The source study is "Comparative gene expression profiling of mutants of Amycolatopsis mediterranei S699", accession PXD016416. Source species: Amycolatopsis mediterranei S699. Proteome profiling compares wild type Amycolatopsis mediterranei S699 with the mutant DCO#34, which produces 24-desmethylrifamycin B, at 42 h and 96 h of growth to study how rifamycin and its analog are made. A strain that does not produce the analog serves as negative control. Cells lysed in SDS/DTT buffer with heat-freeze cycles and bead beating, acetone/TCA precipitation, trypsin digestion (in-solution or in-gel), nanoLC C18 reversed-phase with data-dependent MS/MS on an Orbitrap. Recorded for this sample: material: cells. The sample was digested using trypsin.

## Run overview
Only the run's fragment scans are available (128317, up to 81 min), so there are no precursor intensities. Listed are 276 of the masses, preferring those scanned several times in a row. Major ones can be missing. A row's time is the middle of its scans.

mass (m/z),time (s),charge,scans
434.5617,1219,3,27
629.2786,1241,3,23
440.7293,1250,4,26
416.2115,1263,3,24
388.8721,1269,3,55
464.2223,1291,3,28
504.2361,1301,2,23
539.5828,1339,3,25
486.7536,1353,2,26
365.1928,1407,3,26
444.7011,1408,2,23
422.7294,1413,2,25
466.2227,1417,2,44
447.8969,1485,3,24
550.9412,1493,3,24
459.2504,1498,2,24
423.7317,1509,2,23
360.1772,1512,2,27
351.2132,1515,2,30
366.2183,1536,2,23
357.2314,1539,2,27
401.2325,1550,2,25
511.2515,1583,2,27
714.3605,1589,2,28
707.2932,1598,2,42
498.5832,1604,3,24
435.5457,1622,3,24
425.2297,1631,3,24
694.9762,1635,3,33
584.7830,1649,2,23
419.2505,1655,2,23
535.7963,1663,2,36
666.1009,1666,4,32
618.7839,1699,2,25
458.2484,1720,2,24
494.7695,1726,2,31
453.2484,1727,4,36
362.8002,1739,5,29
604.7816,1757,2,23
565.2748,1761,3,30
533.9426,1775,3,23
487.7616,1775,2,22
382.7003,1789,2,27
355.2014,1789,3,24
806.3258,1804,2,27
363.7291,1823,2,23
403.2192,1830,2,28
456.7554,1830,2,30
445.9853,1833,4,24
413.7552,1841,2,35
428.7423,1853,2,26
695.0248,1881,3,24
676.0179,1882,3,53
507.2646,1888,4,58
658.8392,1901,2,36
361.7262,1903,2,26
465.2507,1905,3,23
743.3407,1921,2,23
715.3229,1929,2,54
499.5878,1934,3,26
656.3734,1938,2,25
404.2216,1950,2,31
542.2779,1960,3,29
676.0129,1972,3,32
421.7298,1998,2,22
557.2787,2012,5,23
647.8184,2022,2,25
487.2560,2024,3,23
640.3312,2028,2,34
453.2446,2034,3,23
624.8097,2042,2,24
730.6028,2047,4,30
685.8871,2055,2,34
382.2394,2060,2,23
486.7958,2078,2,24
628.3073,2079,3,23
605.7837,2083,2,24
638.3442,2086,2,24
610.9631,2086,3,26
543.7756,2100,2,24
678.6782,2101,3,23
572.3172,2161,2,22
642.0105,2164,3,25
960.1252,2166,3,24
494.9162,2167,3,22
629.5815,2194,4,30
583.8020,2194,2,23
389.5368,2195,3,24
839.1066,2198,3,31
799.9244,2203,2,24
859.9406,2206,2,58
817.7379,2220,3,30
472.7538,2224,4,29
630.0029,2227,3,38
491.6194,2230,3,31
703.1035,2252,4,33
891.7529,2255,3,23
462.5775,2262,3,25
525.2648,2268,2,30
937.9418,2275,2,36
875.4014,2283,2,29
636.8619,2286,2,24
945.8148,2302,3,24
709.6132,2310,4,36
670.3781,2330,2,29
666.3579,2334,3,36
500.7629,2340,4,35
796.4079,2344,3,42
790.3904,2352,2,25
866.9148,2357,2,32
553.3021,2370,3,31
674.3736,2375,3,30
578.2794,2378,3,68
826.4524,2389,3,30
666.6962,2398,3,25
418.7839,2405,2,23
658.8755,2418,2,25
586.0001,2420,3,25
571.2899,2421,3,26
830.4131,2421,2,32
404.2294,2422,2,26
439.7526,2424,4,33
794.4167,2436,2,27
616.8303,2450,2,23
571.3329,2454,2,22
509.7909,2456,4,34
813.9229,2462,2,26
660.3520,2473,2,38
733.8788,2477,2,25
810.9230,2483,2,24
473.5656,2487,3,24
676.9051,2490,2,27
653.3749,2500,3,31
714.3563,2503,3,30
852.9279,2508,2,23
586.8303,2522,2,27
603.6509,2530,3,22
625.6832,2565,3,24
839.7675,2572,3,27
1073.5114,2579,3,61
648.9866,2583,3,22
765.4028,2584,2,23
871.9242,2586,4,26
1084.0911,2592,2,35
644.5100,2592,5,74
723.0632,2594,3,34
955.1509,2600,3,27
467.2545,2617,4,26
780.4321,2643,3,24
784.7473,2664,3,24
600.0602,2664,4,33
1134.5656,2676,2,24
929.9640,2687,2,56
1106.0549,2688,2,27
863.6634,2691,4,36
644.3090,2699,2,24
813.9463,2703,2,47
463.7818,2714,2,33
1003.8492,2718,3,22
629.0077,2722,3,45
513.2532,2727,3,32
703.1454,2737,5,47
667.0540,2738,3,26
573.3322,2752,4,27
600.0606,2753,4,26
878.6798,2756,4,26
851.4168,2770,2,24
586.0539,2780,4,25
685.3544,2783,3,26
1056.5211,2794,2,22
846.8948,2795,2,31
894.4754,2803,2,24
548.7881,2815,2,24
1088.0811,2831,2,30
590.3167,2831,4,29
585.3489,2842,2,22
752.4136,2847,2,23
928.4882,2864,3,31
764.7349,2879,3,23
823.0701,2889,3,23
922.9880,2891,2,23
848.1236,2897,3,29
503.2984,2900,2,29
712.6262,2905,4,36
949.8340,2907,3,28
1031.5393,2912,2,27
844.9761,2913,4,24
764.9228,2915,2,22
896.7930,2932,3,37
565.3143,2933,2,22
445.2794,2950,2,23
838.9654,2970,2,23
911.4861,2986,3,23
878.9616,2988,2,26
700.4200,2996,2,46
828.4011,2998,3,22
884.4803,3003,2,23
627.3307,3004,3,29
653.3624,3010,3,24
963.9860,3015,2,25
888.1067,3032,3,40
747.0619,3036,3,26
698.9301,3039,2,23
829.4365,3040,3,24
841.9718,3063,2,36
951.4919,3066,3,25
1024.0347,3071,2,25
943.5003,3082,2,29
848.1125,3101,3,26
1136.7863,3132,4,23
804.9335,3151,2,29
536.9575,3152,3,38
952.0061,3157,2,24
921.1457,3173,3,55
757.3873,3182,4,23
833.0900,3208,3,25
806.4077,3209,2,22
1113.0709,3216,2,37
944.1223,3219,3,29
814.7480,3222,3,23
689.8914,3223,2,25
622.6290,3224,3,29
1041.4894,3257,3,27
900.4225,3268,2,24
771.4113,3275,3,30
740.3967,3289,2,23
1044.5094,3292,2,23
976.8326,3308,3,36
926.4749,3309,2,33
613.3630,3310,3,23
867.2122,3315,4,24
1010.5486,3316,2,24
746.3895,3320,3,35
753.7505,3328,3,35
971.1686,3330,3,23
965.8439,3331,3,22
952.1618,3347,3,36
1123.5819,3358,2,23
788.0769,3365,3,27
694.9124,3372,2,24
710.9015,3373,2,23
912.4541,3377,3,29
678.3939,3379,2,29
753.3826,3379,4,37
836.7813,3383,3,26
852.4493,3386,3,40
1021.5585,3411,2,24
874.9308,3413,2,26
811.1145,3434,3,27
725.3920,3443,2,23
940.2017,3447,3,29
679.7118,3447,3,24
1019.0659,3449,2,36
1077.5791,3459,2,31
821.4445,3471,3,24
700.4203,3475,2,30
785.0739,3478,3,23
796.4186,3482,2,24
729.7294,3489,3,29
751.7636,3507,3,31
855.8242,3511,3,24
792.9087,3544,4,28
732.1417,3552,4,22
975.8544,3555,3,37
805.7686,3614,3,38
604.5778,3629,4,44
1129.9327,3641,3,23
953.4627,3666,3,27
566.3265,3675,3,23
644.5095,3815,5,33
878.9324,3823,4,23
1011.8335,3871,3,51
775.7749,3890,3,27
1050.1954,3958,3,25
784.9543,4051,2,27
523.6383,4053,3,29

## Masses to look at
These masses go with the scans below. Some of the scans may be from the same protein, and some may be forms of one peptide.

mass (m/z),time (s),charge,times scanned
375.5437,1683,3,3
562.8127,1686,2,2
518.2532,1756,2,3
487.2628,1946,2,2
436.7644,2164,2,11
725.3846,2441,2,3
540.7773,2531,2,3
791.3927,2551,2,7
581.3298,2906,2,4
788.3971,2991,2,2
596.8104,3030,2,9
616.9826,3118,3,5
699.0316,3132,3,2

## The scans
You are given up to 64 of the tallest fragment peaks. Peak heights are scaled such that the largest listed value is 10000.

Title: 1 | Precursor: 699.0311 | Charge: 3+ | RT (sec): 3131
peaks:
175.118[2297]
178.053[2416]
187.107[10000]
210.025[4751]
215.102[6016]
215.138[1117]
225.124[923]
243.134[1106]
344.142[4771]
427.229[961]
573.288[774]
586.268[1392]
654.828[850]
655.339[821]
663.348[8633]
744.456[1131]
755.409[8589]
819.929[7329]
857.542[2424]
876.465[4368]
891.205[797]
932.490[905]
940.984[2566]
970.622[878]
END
Best hit: DVELEIAPSGLELRPWDR
Est. probability: 90%
Competing matches: nothing close
Source protein: DNA polymerase I (polA, A0A9R0P256)
Explained peaks: y1 = 175.118, a2 = 187.107, b2 = 215.102, EL-CO internal = 215.138, EL-H2O internal = 225.124, EL internal = 243.134, b3 = 344.142, b5 = 586.268, y11-NH3++ = 654.828, y11++ = 663.348, y13++ = 755.409, y14++ = 819.929, y15++ = 876.465, y16-NH3++ = 932.490, y16++ = 940.984
Apparently also in the isolation window: LGANAILGVSLAVAK, charge 2, m/z 698.93; its peaks: b5 = 427.229, y8 = 744.456, y9 = 857.542, y10 = 970.622

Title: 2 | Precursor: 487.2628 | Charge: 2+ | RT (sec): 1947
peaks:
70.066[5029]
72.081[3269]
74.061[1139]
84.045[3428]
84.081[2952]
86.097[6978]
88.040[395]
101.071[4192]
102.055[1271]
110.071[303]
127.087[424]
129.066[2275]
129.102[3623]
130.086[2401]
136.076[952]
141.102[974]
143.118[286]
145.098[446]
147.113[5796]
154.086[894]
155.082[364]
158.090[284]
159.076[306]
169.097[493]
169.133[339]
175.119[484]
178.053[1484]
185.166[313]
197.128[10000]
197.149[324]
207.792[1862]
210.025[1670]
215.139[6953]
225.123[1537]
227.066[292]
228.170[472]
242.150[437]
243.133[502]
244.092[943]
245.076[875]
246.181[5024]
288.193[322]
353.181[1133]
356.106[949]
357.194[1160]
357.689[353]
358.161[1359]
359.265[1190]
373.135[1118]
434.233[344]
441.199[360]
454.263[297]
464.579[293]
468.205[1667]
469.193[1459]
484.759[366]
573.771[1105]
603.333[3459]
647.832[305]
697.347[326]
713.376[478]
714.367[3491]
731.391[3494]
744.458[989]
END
Best hit: EIQDELVK
Est. probability: 90%
Competing matches: nothing close
Source protein: DNA polymerase I (polA, A0A9R0P256)
Explained peaks: V immonium = 72.081, E-H2O immonium = 84.045, K-NH3 immonium = 84.081, L/I immonium = 86.097, D immonium = 88.040, Q immonium = 101.071, a1 = 102.055, y1-H2O = 129.102, y1-NH3 = 130.086, y1 = 147.113, a2 = 215.139, b2-H2O = 225.123, DE-H2O internal = 227.066, y2-H2O = 228.170, IQ internal = 242.150, b2 = 243.133, QD internal = 244.092, DE internal = 245.076, y2 = 246.181, b3-H2O = 353.181, y6-H2O++ = 357.194, y6-NH3++ = 357.689, DEL internal = 358.161, y3 = 359.265, QDE internal = 373.135, b4-H2O = 468.205, b4-NH3 = 469.193, y5 = 603.333, y6-H2O = 713.376, y6-NH3 = 714.367, y6 = 731.391

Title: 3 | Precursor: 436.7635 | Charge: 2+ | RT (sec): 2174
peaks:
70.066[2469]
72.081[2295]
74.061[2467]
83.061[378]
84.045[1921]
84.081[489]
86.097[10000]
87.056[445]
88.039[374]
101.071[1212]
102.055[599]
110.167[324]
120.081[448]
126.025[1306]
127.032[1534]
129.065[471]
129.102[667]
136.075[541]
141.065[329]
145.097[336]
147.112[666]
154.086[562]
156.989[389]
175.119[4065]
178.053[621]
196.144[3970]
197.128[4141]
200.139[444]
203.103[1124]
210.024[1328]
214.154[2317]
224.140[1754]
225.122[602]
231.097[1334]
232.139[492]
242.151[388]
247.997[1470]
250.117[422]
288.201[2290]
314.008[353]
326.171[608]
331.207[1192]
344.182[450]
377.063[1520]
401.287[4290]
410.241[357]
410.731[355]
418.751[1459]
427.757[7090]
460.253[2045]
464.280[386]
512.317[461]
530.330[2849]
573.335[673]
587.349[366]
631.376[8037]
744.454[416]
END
Best hit: QLTELIR
Est. probability: 99%
Competing matches: nothing close
Source protein: DNA polymerase I (polA, A0A9R0P256)
Explained peaks: T immonium = 74.061, E-H2O immonium = 84.045, L/I immonium = 86.097, a1 = 101.071, E immonium = 102.055, y1 = 175.119, TE-CO internal = 203.103, a2 = 214.154, b2-H2O = 224.140, b2-NH3 = 225.122, TE internal = 231.097, b2 = 242.151, y2 = 288.201, b3-NH3 = 326.171, LTE internal = 344.182, y3 = 401.287, p-H2O++ = 427.757, y4-H2O = 512.317, y4 = 530.330, y5 = 631.376, y6 = 744.454

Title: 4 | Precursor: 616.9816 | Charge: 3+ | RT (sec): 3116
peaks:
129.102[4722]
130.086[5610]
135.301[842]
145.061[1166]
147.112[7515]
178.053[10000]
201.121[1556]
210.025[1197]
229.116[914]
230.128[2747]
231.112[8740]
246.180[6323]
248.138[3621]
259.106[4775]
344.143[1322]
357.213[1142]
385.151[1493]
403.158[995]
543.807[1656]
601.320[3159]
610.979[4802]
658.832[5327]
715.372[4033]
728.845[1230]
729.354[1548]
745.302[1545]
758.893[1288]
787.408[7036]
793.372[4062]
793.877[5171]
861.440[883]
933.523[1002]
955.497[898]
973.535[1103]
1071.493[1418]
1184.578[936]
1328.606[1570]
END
Best hit: QFGSLDDLIDRVDEVK
Est. probability: 99%
Competing matches: nothing close
Source protein: DNA polymerase I (polA, A0A9R0P256)
Explained peaks: y1-H2O = 129.102, y1-NH3 = 130.086, GS internal = 145.061, y1 = 147.112, SL internal = 201.121, LD internal = 229.116, y2 = 246.180, a2 = 248.138, b2-NH3 = 259.106, LDD internal = 344.143, y3-H2O = 357.213, b4-NH3 = 403.158, y9++ = 543.807, y10++ = 601.320, p-H2O+++ = 610.979, y11++ = 658.832, y12++ = 715.372, b13-H2O++ = 728.845, b13-NH3++ = 729.354, b7-H2O = 745.302, y13++ = 758.893, y14++ = 787.408, b14-H2O++ = 793.372, b14-NH3++ = 793.877, y8 = 973.535

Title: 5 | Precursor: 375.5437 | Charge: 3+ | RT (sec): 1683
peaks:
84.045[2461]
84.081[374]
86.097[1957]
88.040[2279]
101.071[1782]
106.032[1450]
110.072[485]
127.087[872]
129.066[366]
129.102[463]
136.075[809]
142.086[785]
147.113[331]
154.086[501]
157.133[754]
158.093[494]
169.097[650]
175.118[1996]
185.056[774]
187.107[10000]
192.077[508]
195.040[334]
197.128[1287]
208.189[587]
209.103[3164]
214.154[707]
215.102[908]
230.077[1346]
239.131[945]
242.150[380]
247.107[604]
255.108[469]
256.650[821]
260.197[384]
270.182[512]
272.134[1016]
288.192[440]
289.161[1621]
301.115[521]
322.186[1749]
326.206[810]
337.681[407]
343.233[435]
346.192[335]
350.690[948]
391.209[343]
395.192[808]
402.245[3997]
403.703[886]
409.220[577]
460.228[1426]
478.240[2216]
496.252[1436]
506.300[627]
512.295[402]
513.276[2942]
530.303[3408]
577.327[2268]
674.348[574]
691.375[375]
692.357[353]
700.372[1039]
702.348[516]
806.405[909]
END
Best hit: AHLSSVQLNR
Est. probability: 99%
Competing matches: nothing close
Source protein: DNA polymerase I (polA, A0A9R0P256)
Explained peaks: Q-NH3 immonium = 84.045, L/I immonium = 86.097, Q immonium = 101.071, H immonium = 110.072, y1-NH3 = 158.093, y1 = 175.118, b2 = 209.103, y2-NH3 = 272.134, y2 = 289.161, b3 = 322.186, b4-H2O = 391.209, y3 = 402.245, b4 = 409.220, b5-H2O = 478.240, b5 = 496.252, y4-H2O = 512.295, y4-NH3 = 513.276, y4 = 530.303

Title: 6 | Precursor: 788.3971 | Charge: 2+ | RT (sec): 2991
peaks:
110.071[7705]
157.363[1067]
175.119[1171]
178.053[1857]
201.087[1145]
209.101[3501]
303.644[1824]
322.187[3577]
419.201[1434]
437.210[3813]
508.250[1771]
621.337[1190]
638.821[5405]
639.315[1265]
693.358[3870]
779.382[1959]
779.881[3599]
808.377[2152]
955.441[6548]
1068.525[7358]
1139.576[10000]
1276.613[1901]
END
Best hit: EAVHALFDELEFR
Est. probability: 99%
Competing matches: nothing close
Source protein: DNA polymerase I (polA, A0A9R0P256)
Explained peaks: H immonium = 110.071, y1 = 175.119, b2 = 201.087, HA internal = 209.101, y2 = 322.187, b4-H2O = 419.201, b4 = 437.210, b5 = 508.250, b6 = 621.337, y10++ = 638.821, y5 = 693.358, p-H2O++ = 779.382, p-NH3++ = 779.881, y6 = 808.377, y7 = 955.441, y8 = 1068.525, y9 = 1139.576, y10 = 1276.613

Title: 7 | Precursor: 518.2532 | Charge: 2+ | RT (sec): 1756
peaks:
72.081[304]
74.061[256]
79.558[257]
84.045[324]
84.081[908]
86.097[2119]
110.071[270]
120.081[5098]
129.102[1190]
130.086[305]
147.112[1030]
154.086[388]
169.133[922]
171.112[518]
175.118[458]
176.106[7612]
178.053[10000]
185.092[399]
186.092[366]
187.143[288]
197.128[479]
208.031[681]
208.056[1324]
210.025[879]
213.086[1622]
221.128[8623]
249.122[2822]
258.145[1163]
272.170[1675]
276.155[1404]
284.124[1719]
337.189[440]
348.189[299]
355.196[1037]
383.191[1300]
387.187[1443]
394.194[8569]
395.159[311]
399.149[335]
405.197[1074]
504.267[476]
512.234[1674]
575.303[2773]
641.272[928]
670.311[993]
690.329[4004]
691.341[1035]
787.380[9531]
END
Best hit: FTPDAVEEK
Est. probability: 99%
Competing matches: nothing close
Source protein: DNA polymerase I (polA, A0A9R0P256)
Explained peaks: V immonium = 72.081, T immonium = 74.061, E-H2O immonium = 84.045, K-NH3 immonium = 84.081, F immonium = 120.081, y1-H2O = 129.102, y1-NH3 = 130.086, y1 = 147.112, AV internal = 171.112, PD-CO internal = 185.092, PD internal = 213.086, a2 = 221.128, b2 = 249.122, y2-H2O = 258.145, y2 = 276.155, PDA internal = 284.124, PDAV internal = 383.191, y3-H2O = 387.187, y7++ = 394.194, y3 = 405.197, y4 = 504.267, PDAVE internal = 512.234, y5 = 575.303, PDAVEE internal = 641.272, y6 = 690.329, y7 = 787.380

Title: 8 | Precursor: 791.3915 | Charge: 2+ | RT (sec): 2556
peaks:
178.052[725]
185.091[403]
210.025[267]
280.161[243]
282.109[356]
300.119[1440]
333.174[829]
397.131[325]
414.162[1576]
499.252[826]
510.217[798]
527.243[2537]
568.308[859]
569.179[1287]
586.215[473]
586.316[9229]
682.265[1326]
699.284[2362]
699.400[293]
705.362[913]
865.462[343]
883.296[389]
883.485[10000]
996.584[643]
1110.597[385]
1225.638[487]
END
Best hit: GDPSDNLPSIPGVGEK
Est. probability: 99%
Competing matches: nothing close
Source protein: DNA polymerase I (polA, A0A9R0P256)
Explained peaks: PS internal = 185.091, DPS-H2O internal = 282.109, DPS internal = 300.119, y3 = 333.174, PSDN internal = 414.162, PSDNL internal = 527.243, y6-H2O = 568.308, b6-NH3 = 569.179, b6 = 586.215, y6 = 586.316, b7-NH3 = 682.265, b7 = 699.284, y7 = 699.400, y14++ = 705.362, y9-H2O = 865.462, y9 = 883.485, y10 = 996.584, y11 = 1110.597, y12 = 1225.638

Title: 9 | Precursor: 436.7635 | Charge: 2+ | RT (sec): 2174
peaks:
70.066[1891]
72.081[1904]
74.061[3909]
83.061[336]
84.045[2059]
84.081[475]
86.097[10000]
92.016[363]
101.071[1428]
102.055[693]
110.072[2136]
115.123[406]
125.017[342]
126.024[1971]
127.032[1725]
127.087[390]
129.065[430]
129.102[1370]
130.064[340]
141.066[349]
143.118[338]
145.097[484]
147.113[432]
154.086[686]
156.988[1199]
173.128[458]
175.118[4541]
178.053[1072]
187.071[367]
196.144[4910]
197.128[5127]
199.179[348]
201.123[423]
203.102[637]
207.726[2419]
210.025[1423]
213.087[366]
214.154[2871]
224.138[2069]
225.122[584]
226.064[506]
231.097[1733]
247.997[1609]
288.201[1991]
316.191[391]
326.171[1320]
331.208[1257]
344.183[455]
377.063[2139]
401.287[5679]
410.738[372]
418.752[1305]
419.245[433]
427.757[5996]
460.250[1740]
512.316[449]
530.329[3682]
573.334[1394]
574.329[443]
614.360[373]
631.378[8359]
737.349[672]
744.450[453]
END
The same precursor as scan 3 and at about the same time. The peaks in common include that scan's y1, y2, y3, y4, y5 and y6.
Best hit: QLTELIR
Est. probability: 99%
Competing matches: nothing close
Source protein: DNA polymerase I (polA, A0A9R0P256)
Explained peaks: T immonium = 74.061, E-H2O immonium = 84.045, L/I immonium = 86.097, a1 = 101.071, E immonium = 102.055, y1 = 175.118, TE-CO internal = 203.102, TE-H2O internal = 213.087, a2 = 214.154, b2-H2O = 224.138, b2-NH3 = 225.122, TE internal = 231.097, y2 = 288.201, y5++ = 316.191, b3-NH3 = 326.171, LTE internal = 344.183, y3 = 401.287, p-H2O++ = 427.757, y4-H2O = 512.316, y4 = 530.329, y5 = 631.378, y6 = 744.450

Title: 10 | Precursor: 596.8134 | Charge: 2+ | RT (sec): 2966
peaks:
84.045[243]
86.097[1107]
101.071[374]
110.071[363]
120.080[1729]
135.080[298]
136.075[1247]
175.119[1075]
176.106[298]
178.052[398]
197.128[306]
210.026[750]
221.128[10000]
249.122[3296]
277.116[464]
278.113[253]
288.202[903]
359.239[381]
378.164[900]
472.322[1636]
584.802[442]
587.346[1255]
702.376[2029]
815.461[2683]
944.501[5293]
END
Best hit: TFELDDLALR
Est. probability: 99%
Competing matches: nothing close
Source protein: DNA polymerase I (polA, A0A9R0P256)
Explained peaks: E-H2O immonium = 84.045, L/I immonium = 86.097, F immonium = 120.080, y1 = 175.119, a2 = 221.128, b2 = 249.122, FE internal = 277.116, y2 = 288.202, y3 = 359.239, b3 = 378.164, y4 = 472.322, y5 = 587.346, y6 = 702.376, y7 = 815.461, y8 = 944.501

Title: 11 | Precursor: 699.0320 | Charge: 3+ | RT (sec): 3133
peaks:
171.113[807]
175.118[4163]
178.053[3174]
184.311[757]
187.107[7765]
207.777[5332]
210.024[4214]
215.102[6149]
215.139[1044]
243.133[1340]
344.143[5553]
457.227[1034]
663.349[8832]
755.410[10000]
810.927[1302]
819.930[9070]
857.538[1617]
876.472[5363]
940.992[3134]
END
Same precursor as scan 1 and at about the same time. Recurring here: scan 1's b2, b3, y1, y11++, y13++, y14++, y15++ and y16++.
Best hit: DVELEIAPSGLELRPWDR
Est. probability: 90%
Competing matches: nothing close
Source protein: DNA polymerase I (polA, A0A9R0P256)
Explained peaks: GL internal = 171.113, y1 = 175.118, a2 = 187.107, b2 = 215.102, EL-CO internal = 215.139, EL internal = 243.133, b3 = 344.143, b4 = 457.227, y11++ = 663.349, y13++ = 755.410, y14-H2O++ = 810.927, y14++ = 819.930, y15++ = 876.472, y16++ = 940.992

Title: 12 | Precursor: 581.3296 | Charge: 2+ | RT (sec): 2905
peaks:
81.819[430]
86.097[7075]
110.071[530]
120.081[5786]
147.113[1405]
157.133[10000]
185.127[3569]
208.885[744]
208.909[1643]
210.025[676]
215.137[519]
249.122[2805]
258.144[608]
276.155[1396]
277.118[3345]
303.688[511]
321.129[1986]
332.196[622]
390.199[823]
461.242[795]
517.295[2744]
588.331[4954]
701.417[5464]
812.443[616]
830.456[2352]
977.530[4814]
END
Best hit: AIFELAGALEK
Est. probability: 99%
Competing matches: nothing close
Source protein: DNA polymerase I (polA, A0A9R0P256)
Explained peaks: L/I immonium = 86.097, F immonium = 120.081, y1 = 147.113, a2 = 157.133, b2 = 185.127, FE-CO internal = 249.122, y2-H2O = 258.144, y2 = 276.155, FE internal = 277.118, b3 = 332.196, IFE internal = 390.199, b4 = 461.242, y5 = 517.295, y6 = 588.331, y7 = 701.417, y8-H2O = 812.443, y8 = 830.456, y9 = 977.530

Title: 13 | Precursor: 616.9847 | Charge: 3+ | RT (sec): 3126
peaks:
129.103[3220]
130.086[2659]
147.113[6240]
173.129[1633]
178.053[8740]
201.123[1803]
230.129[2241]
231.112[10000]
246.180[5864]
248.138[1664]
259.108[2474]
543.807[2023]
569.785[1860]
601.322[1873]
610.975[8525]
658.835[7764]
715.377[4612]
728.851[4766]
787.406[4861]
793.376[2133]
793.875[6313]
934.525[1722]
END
The same precursor as scan 4 and at about the same time. Shared peaks include that scan's y1, y2, y9++, y10++, y11++, y12++ and y14++.
Best hit: QFGSLDDLIDRVDEVK
Est. probability: 90%
Competing matches: nothing close
Source protein: DNA polymerase I (polA, A0A9R0P256)
Explained peaks: y1-H2O = 129.103, y1-NH3 = 130.086, y1 = 147.113, SL-CO internal = 173.129, SL internal = 201.123, y2 = 246.180, a2 = 248.138, b2-NH3 = 259.108, y9++ = 543.807, y10++ = 601.322, p-H2O+++ = 610.975, y11++ = 658.835, y12++ = 715.377, b13-H2O++ = 728.851, y14++ = 787.406, b14-H2O++ = 793.376

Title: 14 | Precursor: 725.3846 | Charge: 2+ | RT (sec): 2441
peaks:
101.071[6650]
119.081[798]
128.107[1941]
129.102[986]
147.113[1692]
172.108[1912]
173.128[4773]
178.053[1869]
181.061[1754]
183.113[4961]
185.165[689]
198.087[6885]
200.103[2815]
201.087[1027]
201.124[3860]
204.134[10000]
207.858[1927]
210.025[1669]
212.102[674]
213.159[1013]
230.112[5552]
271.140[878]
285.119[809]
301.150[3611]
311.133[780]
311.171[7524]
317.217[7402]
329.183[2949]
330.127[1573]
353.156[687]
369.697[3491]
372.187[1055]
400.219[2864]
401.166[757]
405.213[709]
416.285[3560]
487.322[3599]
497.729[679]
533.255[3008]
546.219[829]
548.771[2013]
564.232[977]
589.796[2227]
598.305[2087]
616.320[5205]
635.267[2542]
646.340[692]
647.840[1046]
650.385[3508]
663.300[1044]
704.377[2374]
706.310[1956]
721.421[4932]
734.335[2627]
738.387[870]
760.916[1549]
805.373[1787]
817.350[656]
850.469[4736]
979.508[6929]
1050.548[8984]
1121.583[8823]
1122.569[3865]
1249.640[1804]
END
Best hit: VTQAAEEAYAVIGK
Est. probability: 99%
Competing matches: nothing close
Source protein: DNA polymerase I (polA, A0A9R0P256)
Explained peaks: Q immonium = 101.071, y1-H2O = 129.102, y1 = 147.113, QA-CO internal = 172.108, a2 = 173.128, b2-H2O = 183.113, VI-CO internal = 185.165, QA internal = 200.103, AE internal = 201.087, b2 = 201.124, y2 = 204.134, TQ-H2O internal = 212.102, VI internal = 213.159, TQ internal = 230.112, QAA internal = 271.140, TQA internal = 301.150, b3-H2O = 311.171, y3 = 317.217, b3 = 329.183, AEE internal = 330.127, TQAA internal = 372.187, b4 = 400.219, AAEE internal = 401.166, AYAV internal = 405.213, y4 = 416.285, y5 = 487.322, y12-H2O++ = 616.320, y6 = 650.385, y7 = 721.421, y8 = 850.469, y9 = 979.508, y10 = 1050.548, y11 = 1121.583, y12 = 1249.640

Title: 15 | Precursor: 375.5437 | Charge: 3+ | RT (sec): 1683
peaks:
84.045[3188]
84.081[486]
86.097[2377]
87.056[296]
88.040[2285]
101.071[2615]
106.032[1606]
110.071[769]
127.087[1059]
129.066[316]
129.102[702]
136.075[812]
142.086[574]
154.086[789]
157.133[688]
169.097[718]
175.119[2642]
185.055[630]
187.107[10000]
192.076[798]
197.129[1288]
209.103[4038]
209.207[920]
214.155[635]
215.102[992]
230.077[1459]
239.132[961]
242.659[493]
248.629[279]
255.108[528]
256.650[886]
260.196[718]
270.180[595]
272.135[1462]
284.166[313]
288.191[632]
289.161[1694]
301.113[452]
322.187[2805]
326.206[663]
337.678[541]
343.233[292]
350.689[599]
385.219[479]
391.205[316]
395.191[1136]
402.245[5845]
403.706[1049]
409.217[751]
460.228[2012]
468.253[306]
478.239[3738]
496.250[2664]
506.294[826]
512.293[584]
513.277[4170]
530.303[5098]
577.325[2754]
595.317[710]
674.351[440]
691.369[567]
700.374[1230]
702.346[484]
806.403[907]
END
Same precursor as scan 5 and at about the same time. The peaks in common include that scan's b2, b3, b4, b5, y1, y2, y3 and y4.
Best hit: AHLSSVQLNR
Est. probability: 99%
Competing matches: nothing close
Source protein: DNA polymerase I (polA, A0A9R0P256)
Explained peaks: Q-NH3 immonium = 84.045, L/I immonium = 86.097, N immonium = 87.056, Q immonium = 101.071, H immonium = 110.071, SV-H2O internal = 169.097, y1 = 175.119, SV internal = 187.107, b2 = 209.103, b5++ = 248.629, y2-NH3 = 272.135, y2 = 289.161, b3 = 322.187, y3-NH3 = 385.219, b4-H2O = 391.205, y3 = 402.245, b4 = 409.217, a5 = 468.253, b5-H2O = 478.239, b5 = 496.250, y4-H2O = 512.293, y4-NH3 = 513.277, y4 = 530.303, b6 = 595.317

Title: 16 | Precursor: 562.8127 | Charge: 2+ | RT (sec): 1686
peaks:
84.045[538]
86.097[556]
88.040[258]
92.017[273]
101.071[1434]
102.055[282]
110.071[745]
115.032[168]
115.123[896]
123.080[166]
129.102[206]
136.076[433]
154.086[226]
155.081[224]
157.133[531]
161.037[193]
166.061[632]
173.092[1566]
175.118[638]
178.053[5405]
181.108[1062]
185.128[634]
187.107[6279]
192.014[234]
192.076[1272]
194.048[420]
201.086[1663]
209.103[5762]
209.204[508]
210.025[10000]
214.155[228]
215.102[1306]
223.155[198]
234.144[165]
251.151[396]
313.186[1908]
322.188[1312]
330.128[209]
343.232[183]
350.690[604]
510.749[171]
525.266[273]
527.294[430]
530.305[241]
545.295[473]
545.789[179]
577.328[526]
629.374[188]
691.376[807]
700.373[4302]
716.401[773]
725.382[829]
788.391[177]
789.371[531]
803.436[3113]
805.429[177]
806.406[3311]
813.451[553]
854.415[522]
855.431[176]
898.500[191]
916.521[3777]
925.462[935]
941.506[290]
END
Same neutral mass as scan 5, in a different charge state and at about the same time. Shared peaks include scan 5's b2, b3, y1 and y4.
Best hit: AHLSSVQLNR
Est. probability: 99%
Competing matches: nothing close
Source protein: DNA polymerase I (polA, A0A9R0P256)
Explained peaks: Q-NH3 immonium = 84.045, L/I immonium = 86.097, Q immonium = 101.071, H immonium = 110.071, y1 = 175.118, a2 = 181.108, b2 = 209.103, b3 = 322.188, y9++ = 527.294, y4 = 530.305, y5 = 629.374, y6 = 716.401, y7 = 803.436, y8 = 916.521

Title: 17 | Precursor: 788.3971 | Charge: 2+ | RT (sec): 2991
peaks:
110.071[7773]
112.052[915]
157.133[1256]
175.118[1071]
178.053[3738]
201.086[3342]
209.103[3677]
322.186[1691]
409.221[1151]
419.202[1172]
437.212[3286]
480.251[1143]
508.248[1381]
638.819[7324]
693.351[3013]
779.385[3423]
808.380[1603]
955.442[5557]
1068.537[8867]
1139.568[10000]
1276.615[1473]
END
Same precursor as scan 6 and at about the same time. The peaks in common include scan 6's y2, y5, y6, y7, y8, y9, y10 and y10++.
Best hit: EAVHALFDELEFR
Est. probability: 99%
Competing matches: nothing close
Source protein: DNA polymerase I (polA, A0A9R0P256)
Explained peaks: H immonium = 110.071, y1 = 175.118, b2 = 201.086, HA internal = 209.103, y2 = 322.186, b4-H2O = 419.202, b4 = 437.212, a5 = 480.251, b5 = 508.248, y10++ = 638.819, y5 = 693.351, p-H2O++ = 779.385, y6 = 808.380, y7 = 955.442, y8 = 1068.537, y9 = 1139.568, y10 = 1276.615

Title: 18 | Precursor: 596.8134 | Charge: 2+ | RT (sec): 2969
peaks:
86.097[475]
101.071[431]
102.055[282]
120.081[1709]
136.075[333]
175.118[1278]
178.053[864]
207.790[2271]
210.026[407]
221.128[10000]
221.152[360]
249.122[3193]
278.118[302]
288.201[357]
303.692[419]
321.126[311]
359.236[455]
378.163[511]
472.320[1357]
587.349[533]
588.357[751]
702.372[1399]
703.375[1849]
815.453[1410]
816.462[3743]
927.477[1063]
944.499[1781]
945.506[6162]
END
Same precursor as scan 10 and at about the same time. Shared peaks include that scan's y1, y2, y3, y4, y5, y6, y7 and y8.
Best hit: TFELDDLALR
Est. probability: 99%
Competing matches: nothing close
Source protein: DNA polymerase I (polA, A0A9R0P256)
Explained peaks: L/I immonium = 86.097, E immonium = 102.055, F immonium = 120.081, y1 = 175.118, a2 = 221.128, b2 = 249.122, y2 = 288.201, y3 = 359.236, b3 = 378.163, y4 = 472.320, y5 = 587.349, y6 = 702.372, y7 = 815.453, y8-NH3 = 927.477, y8 = 944.499

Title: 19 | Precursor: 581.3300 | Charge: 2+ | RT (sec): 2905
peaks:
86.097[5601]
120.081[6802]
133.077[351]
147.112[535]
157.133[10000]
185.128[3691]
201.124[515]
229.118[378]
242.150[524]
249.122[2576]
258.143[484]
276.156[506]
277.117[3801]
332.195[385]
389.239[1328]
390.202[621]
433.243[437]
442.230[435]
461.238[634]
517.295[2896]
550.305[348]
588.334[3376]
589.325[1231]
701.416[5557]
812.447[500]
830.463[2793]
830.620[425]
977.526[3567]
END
The same precursor as scan 12 and at about the same time. Recurring here: scan 12's b4, y1, y2, y5, y6, y7, y8 and y9.
Best hit: AIFELAGALEK
Est. probability: 99%
Competing matches: nothing close
Source protein: DNA polymerase I (polA, A0A9R0P256)
Explained peaks: L/I immonium = 86.097, F immonium = 120.081, y1 = 147.112, a2 = 157.133, b2 = 185.128, LAG internal = 242.150, FE-CO internal = 249.122, y2-H2O = 258.143, y2 = 276.156, FE internal = 277.117, b3 = 332.195, y3 = 389.239, IFE internal = 390.202, a4 = 433.243, b4 = 461.238, y5 = 517.295, y6 = 588.334, y7 = 701.416, y8-H2O = 812.447, y8 = 830.463, y9 = 977.526

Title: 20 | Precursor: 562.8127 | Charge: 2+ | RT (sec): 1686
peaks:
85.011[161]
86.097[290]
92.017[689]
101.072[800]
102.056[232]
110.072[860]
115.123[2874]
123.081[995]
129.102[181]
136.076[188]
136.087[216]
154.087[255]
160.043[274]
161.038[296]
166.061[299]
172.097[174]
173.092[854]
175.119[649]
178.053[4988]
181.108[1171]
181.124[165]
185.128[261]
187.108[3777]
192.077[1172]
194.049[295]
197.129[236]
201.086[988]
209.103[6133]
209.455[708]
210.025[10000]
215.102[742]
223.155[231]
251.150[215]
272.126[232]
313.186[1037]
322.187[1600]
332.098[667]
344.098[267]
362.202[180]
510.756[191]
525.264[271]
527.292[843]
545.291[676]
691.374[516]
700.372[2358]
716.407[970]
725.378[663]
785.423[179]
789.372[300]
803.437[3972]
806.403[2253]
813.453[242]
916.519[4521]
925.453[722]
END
Same precursor as scan 16 and at about the same time. The peaks in common include scan 16's b2, b3, y1, y6, y7, y8 and y9++.
Best hit: AHLSSVQLNR
Est. probability: 99%
Competing matches: nothing close
Source protein: DNA polymerase I (polA, A0A9R0P256)
Explained peaks: L/I immonium = 86.097, Q immonium = 101.072, H immonium = 110.072, y1 = 175.119, a2 = 181.108, b2 = 209.103, b3 = 322.187, y9++ = 527.292, y6 = 716.407, y7-H2O = 785.423, y7 = 803.437, y8 = 916.519
Apparently also in the isolation window: AEAESLYQSK, charge 2, m/z 563.27; its peaks: b2 = 201.086, b3 = 272.126, y3 = 362.202, y4 = 525.264, y6 = 725.378

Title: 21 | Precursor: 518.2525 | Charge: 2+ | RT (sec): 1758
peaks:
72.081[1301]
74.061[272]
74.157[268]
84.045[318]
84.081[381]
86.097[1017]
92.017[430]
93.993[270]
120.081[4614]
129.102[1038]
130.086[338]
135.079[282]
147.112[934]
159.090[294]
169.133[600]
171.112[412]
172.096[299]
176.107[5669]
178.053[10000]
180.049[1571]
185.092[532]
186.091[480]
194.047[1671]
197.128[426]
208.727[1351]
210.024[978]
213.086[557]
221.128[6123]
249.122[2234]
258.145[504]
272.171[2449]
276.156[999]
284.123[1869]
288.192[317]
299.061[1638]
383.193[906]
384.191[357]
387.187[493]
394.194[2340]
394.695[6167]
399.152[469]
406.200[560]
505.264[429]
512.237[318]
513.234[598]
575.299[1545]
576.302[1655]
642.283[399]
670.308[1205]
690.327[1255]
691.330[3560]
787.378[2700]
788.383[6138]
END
Same precursor as scan 7 and at about the same time. The peaks in common include that scan's b2, y1, y2, y5, y6, y7 and y7++.
Best hit: FTPDAVEEK
Est. probability: 99%
Competing matches: nothing close
Source protein: DNA polymerase I (polA, A0A9R0P256)
Explained peaks: V immonium = 72.081, T immonium = 74.061, E-H2O immonium = 84.045, K-NH3 immonium = 84.081, F immonium = 120.081, y1-H2O = 129.102, y1-NH3 = 130.086, y1 = 147.112, a2 = 221.128, b2 = 249.122, y2-H2O = 258.145, y2 = 276.156, PDA internal = 284.123, PDAV internal = 383.193, y3-H2O = 387.187, y7++ = 394.194, y5 = 575.299, y6 = 690.327, y7 = 787.378

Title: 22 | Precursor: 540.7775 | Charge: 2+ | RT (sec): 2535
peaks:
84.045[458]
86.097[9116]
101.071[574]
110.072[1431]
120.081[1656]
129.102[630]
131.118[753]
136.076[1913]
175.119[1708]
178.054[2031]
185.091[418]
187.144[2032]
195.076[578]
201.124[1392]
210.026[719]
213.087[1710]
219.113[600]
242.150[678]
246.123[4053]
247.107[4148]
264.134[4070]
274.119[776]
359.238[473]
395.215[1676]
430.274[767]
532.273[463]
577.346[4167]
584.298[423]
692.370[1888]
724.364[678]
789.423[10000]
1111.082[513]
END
Best hit: QYPDFAALR
Est. probability: 99%
Competing matches: nothing close
Source protein: DNA polymerase I (polA, A0A9R0P256)
Explained peaks: Q-NH3 immonium = 84.045, L/I immonium = 86.097, a1 = 101.071, F immonium = 120.081, Y immonium = 136.076, y1 = 175.119, PD-CO internal = 185.091, PD internal = 213.087, FA internal = 219.113, a2 = 264.134, b2-H2O = 274.119, y3 = 359.238, y7++ = 395.215, y4 = 430.274, y5 = 577.346, y6 = 692.370, y7 = 789.423

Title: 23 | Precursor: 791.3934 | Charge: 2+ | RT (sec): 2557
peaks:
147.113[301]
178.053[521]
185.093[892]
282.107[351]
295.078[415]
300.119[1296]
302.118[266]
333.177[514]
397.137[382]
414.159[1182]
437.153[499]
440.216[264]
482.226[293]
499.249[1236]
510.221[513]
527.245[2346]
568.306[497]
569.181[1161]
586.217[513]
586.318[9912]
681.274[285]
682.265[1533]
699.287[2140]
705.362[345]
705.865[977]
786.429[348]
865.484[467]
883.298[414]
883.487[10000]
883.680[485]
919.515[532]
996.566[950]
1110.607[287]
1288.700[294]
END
The same precursor as scan 8 and at about the same time. The peaks in common include that scan's b6, b7, y3, y6, y9, y10, y11 and y14++.
Best hit: GDPSDNLPSIPGVGEK
Est. probability: 99%
Competing matches: nothing close
Source protein: DNA polymerase I (polA, A0A9R0P256)
Explained peaks: y1 = 147.113, PS internal = 185.093, DPS-H2O internal = 282.107, DPS internal = 300.119, y3 = 333.177, PSDN internal = 414.159, PSDNL internal = 527.245, y6-H2O = 568.306, b6-NH3 = 569.181, b6 = 586.217, y6 = 586.318, b7-H2O = 681.274, b7-NH3 = 682.265, b7 = 699.287, y14++ = 705.362, y8 = 786.429, y9-H2O = 865.484, y9 = 883.487, y10 = 996.566, y11 = 1110.607

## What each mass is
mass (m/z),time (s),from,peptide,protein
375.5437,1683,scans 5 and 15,AHLSSVQLNR,polA
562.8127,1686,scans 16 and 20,AHLSSVQLNR,polA
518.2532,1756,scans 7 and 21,FTPDAVEEK,polA
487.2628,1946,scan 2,EIQDELVK,polA
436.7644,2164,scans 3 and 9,QLTELIR,polA
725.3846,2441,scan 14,VTQAAEEAYAVIGK,polA
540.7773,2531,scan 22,QYPDFAALR,polA
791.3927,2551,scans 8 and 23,GDPSDNLPSIPGVGEK,polA
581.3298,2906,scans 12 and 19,AIFELAGALEK,polA
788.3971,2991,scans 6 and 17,EAVHALFDELEFR,polA
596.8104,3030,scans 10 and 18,TFELDDLALR,polA
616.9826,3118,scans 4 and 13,QFGSLDDLIDRVDEVK,polA
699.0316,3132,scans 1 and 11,DVELEIAPSGLELRPWDR,polA

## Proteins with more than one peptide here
- Scans 1, 2, 3, 4, 5, 6, 7, 8, 9, 10, 11, 12, 13, 14, 15, 16, 17, 18, 19, 20, 21, 22 and 23: 12 peptides of DNA polymerase I (polA, A0A9R0P256). These scans cover residues 181-189, 196-220, 228-243, 252-299, 439-448, 479-486, 489-499 and 547-560 of its 913 residues.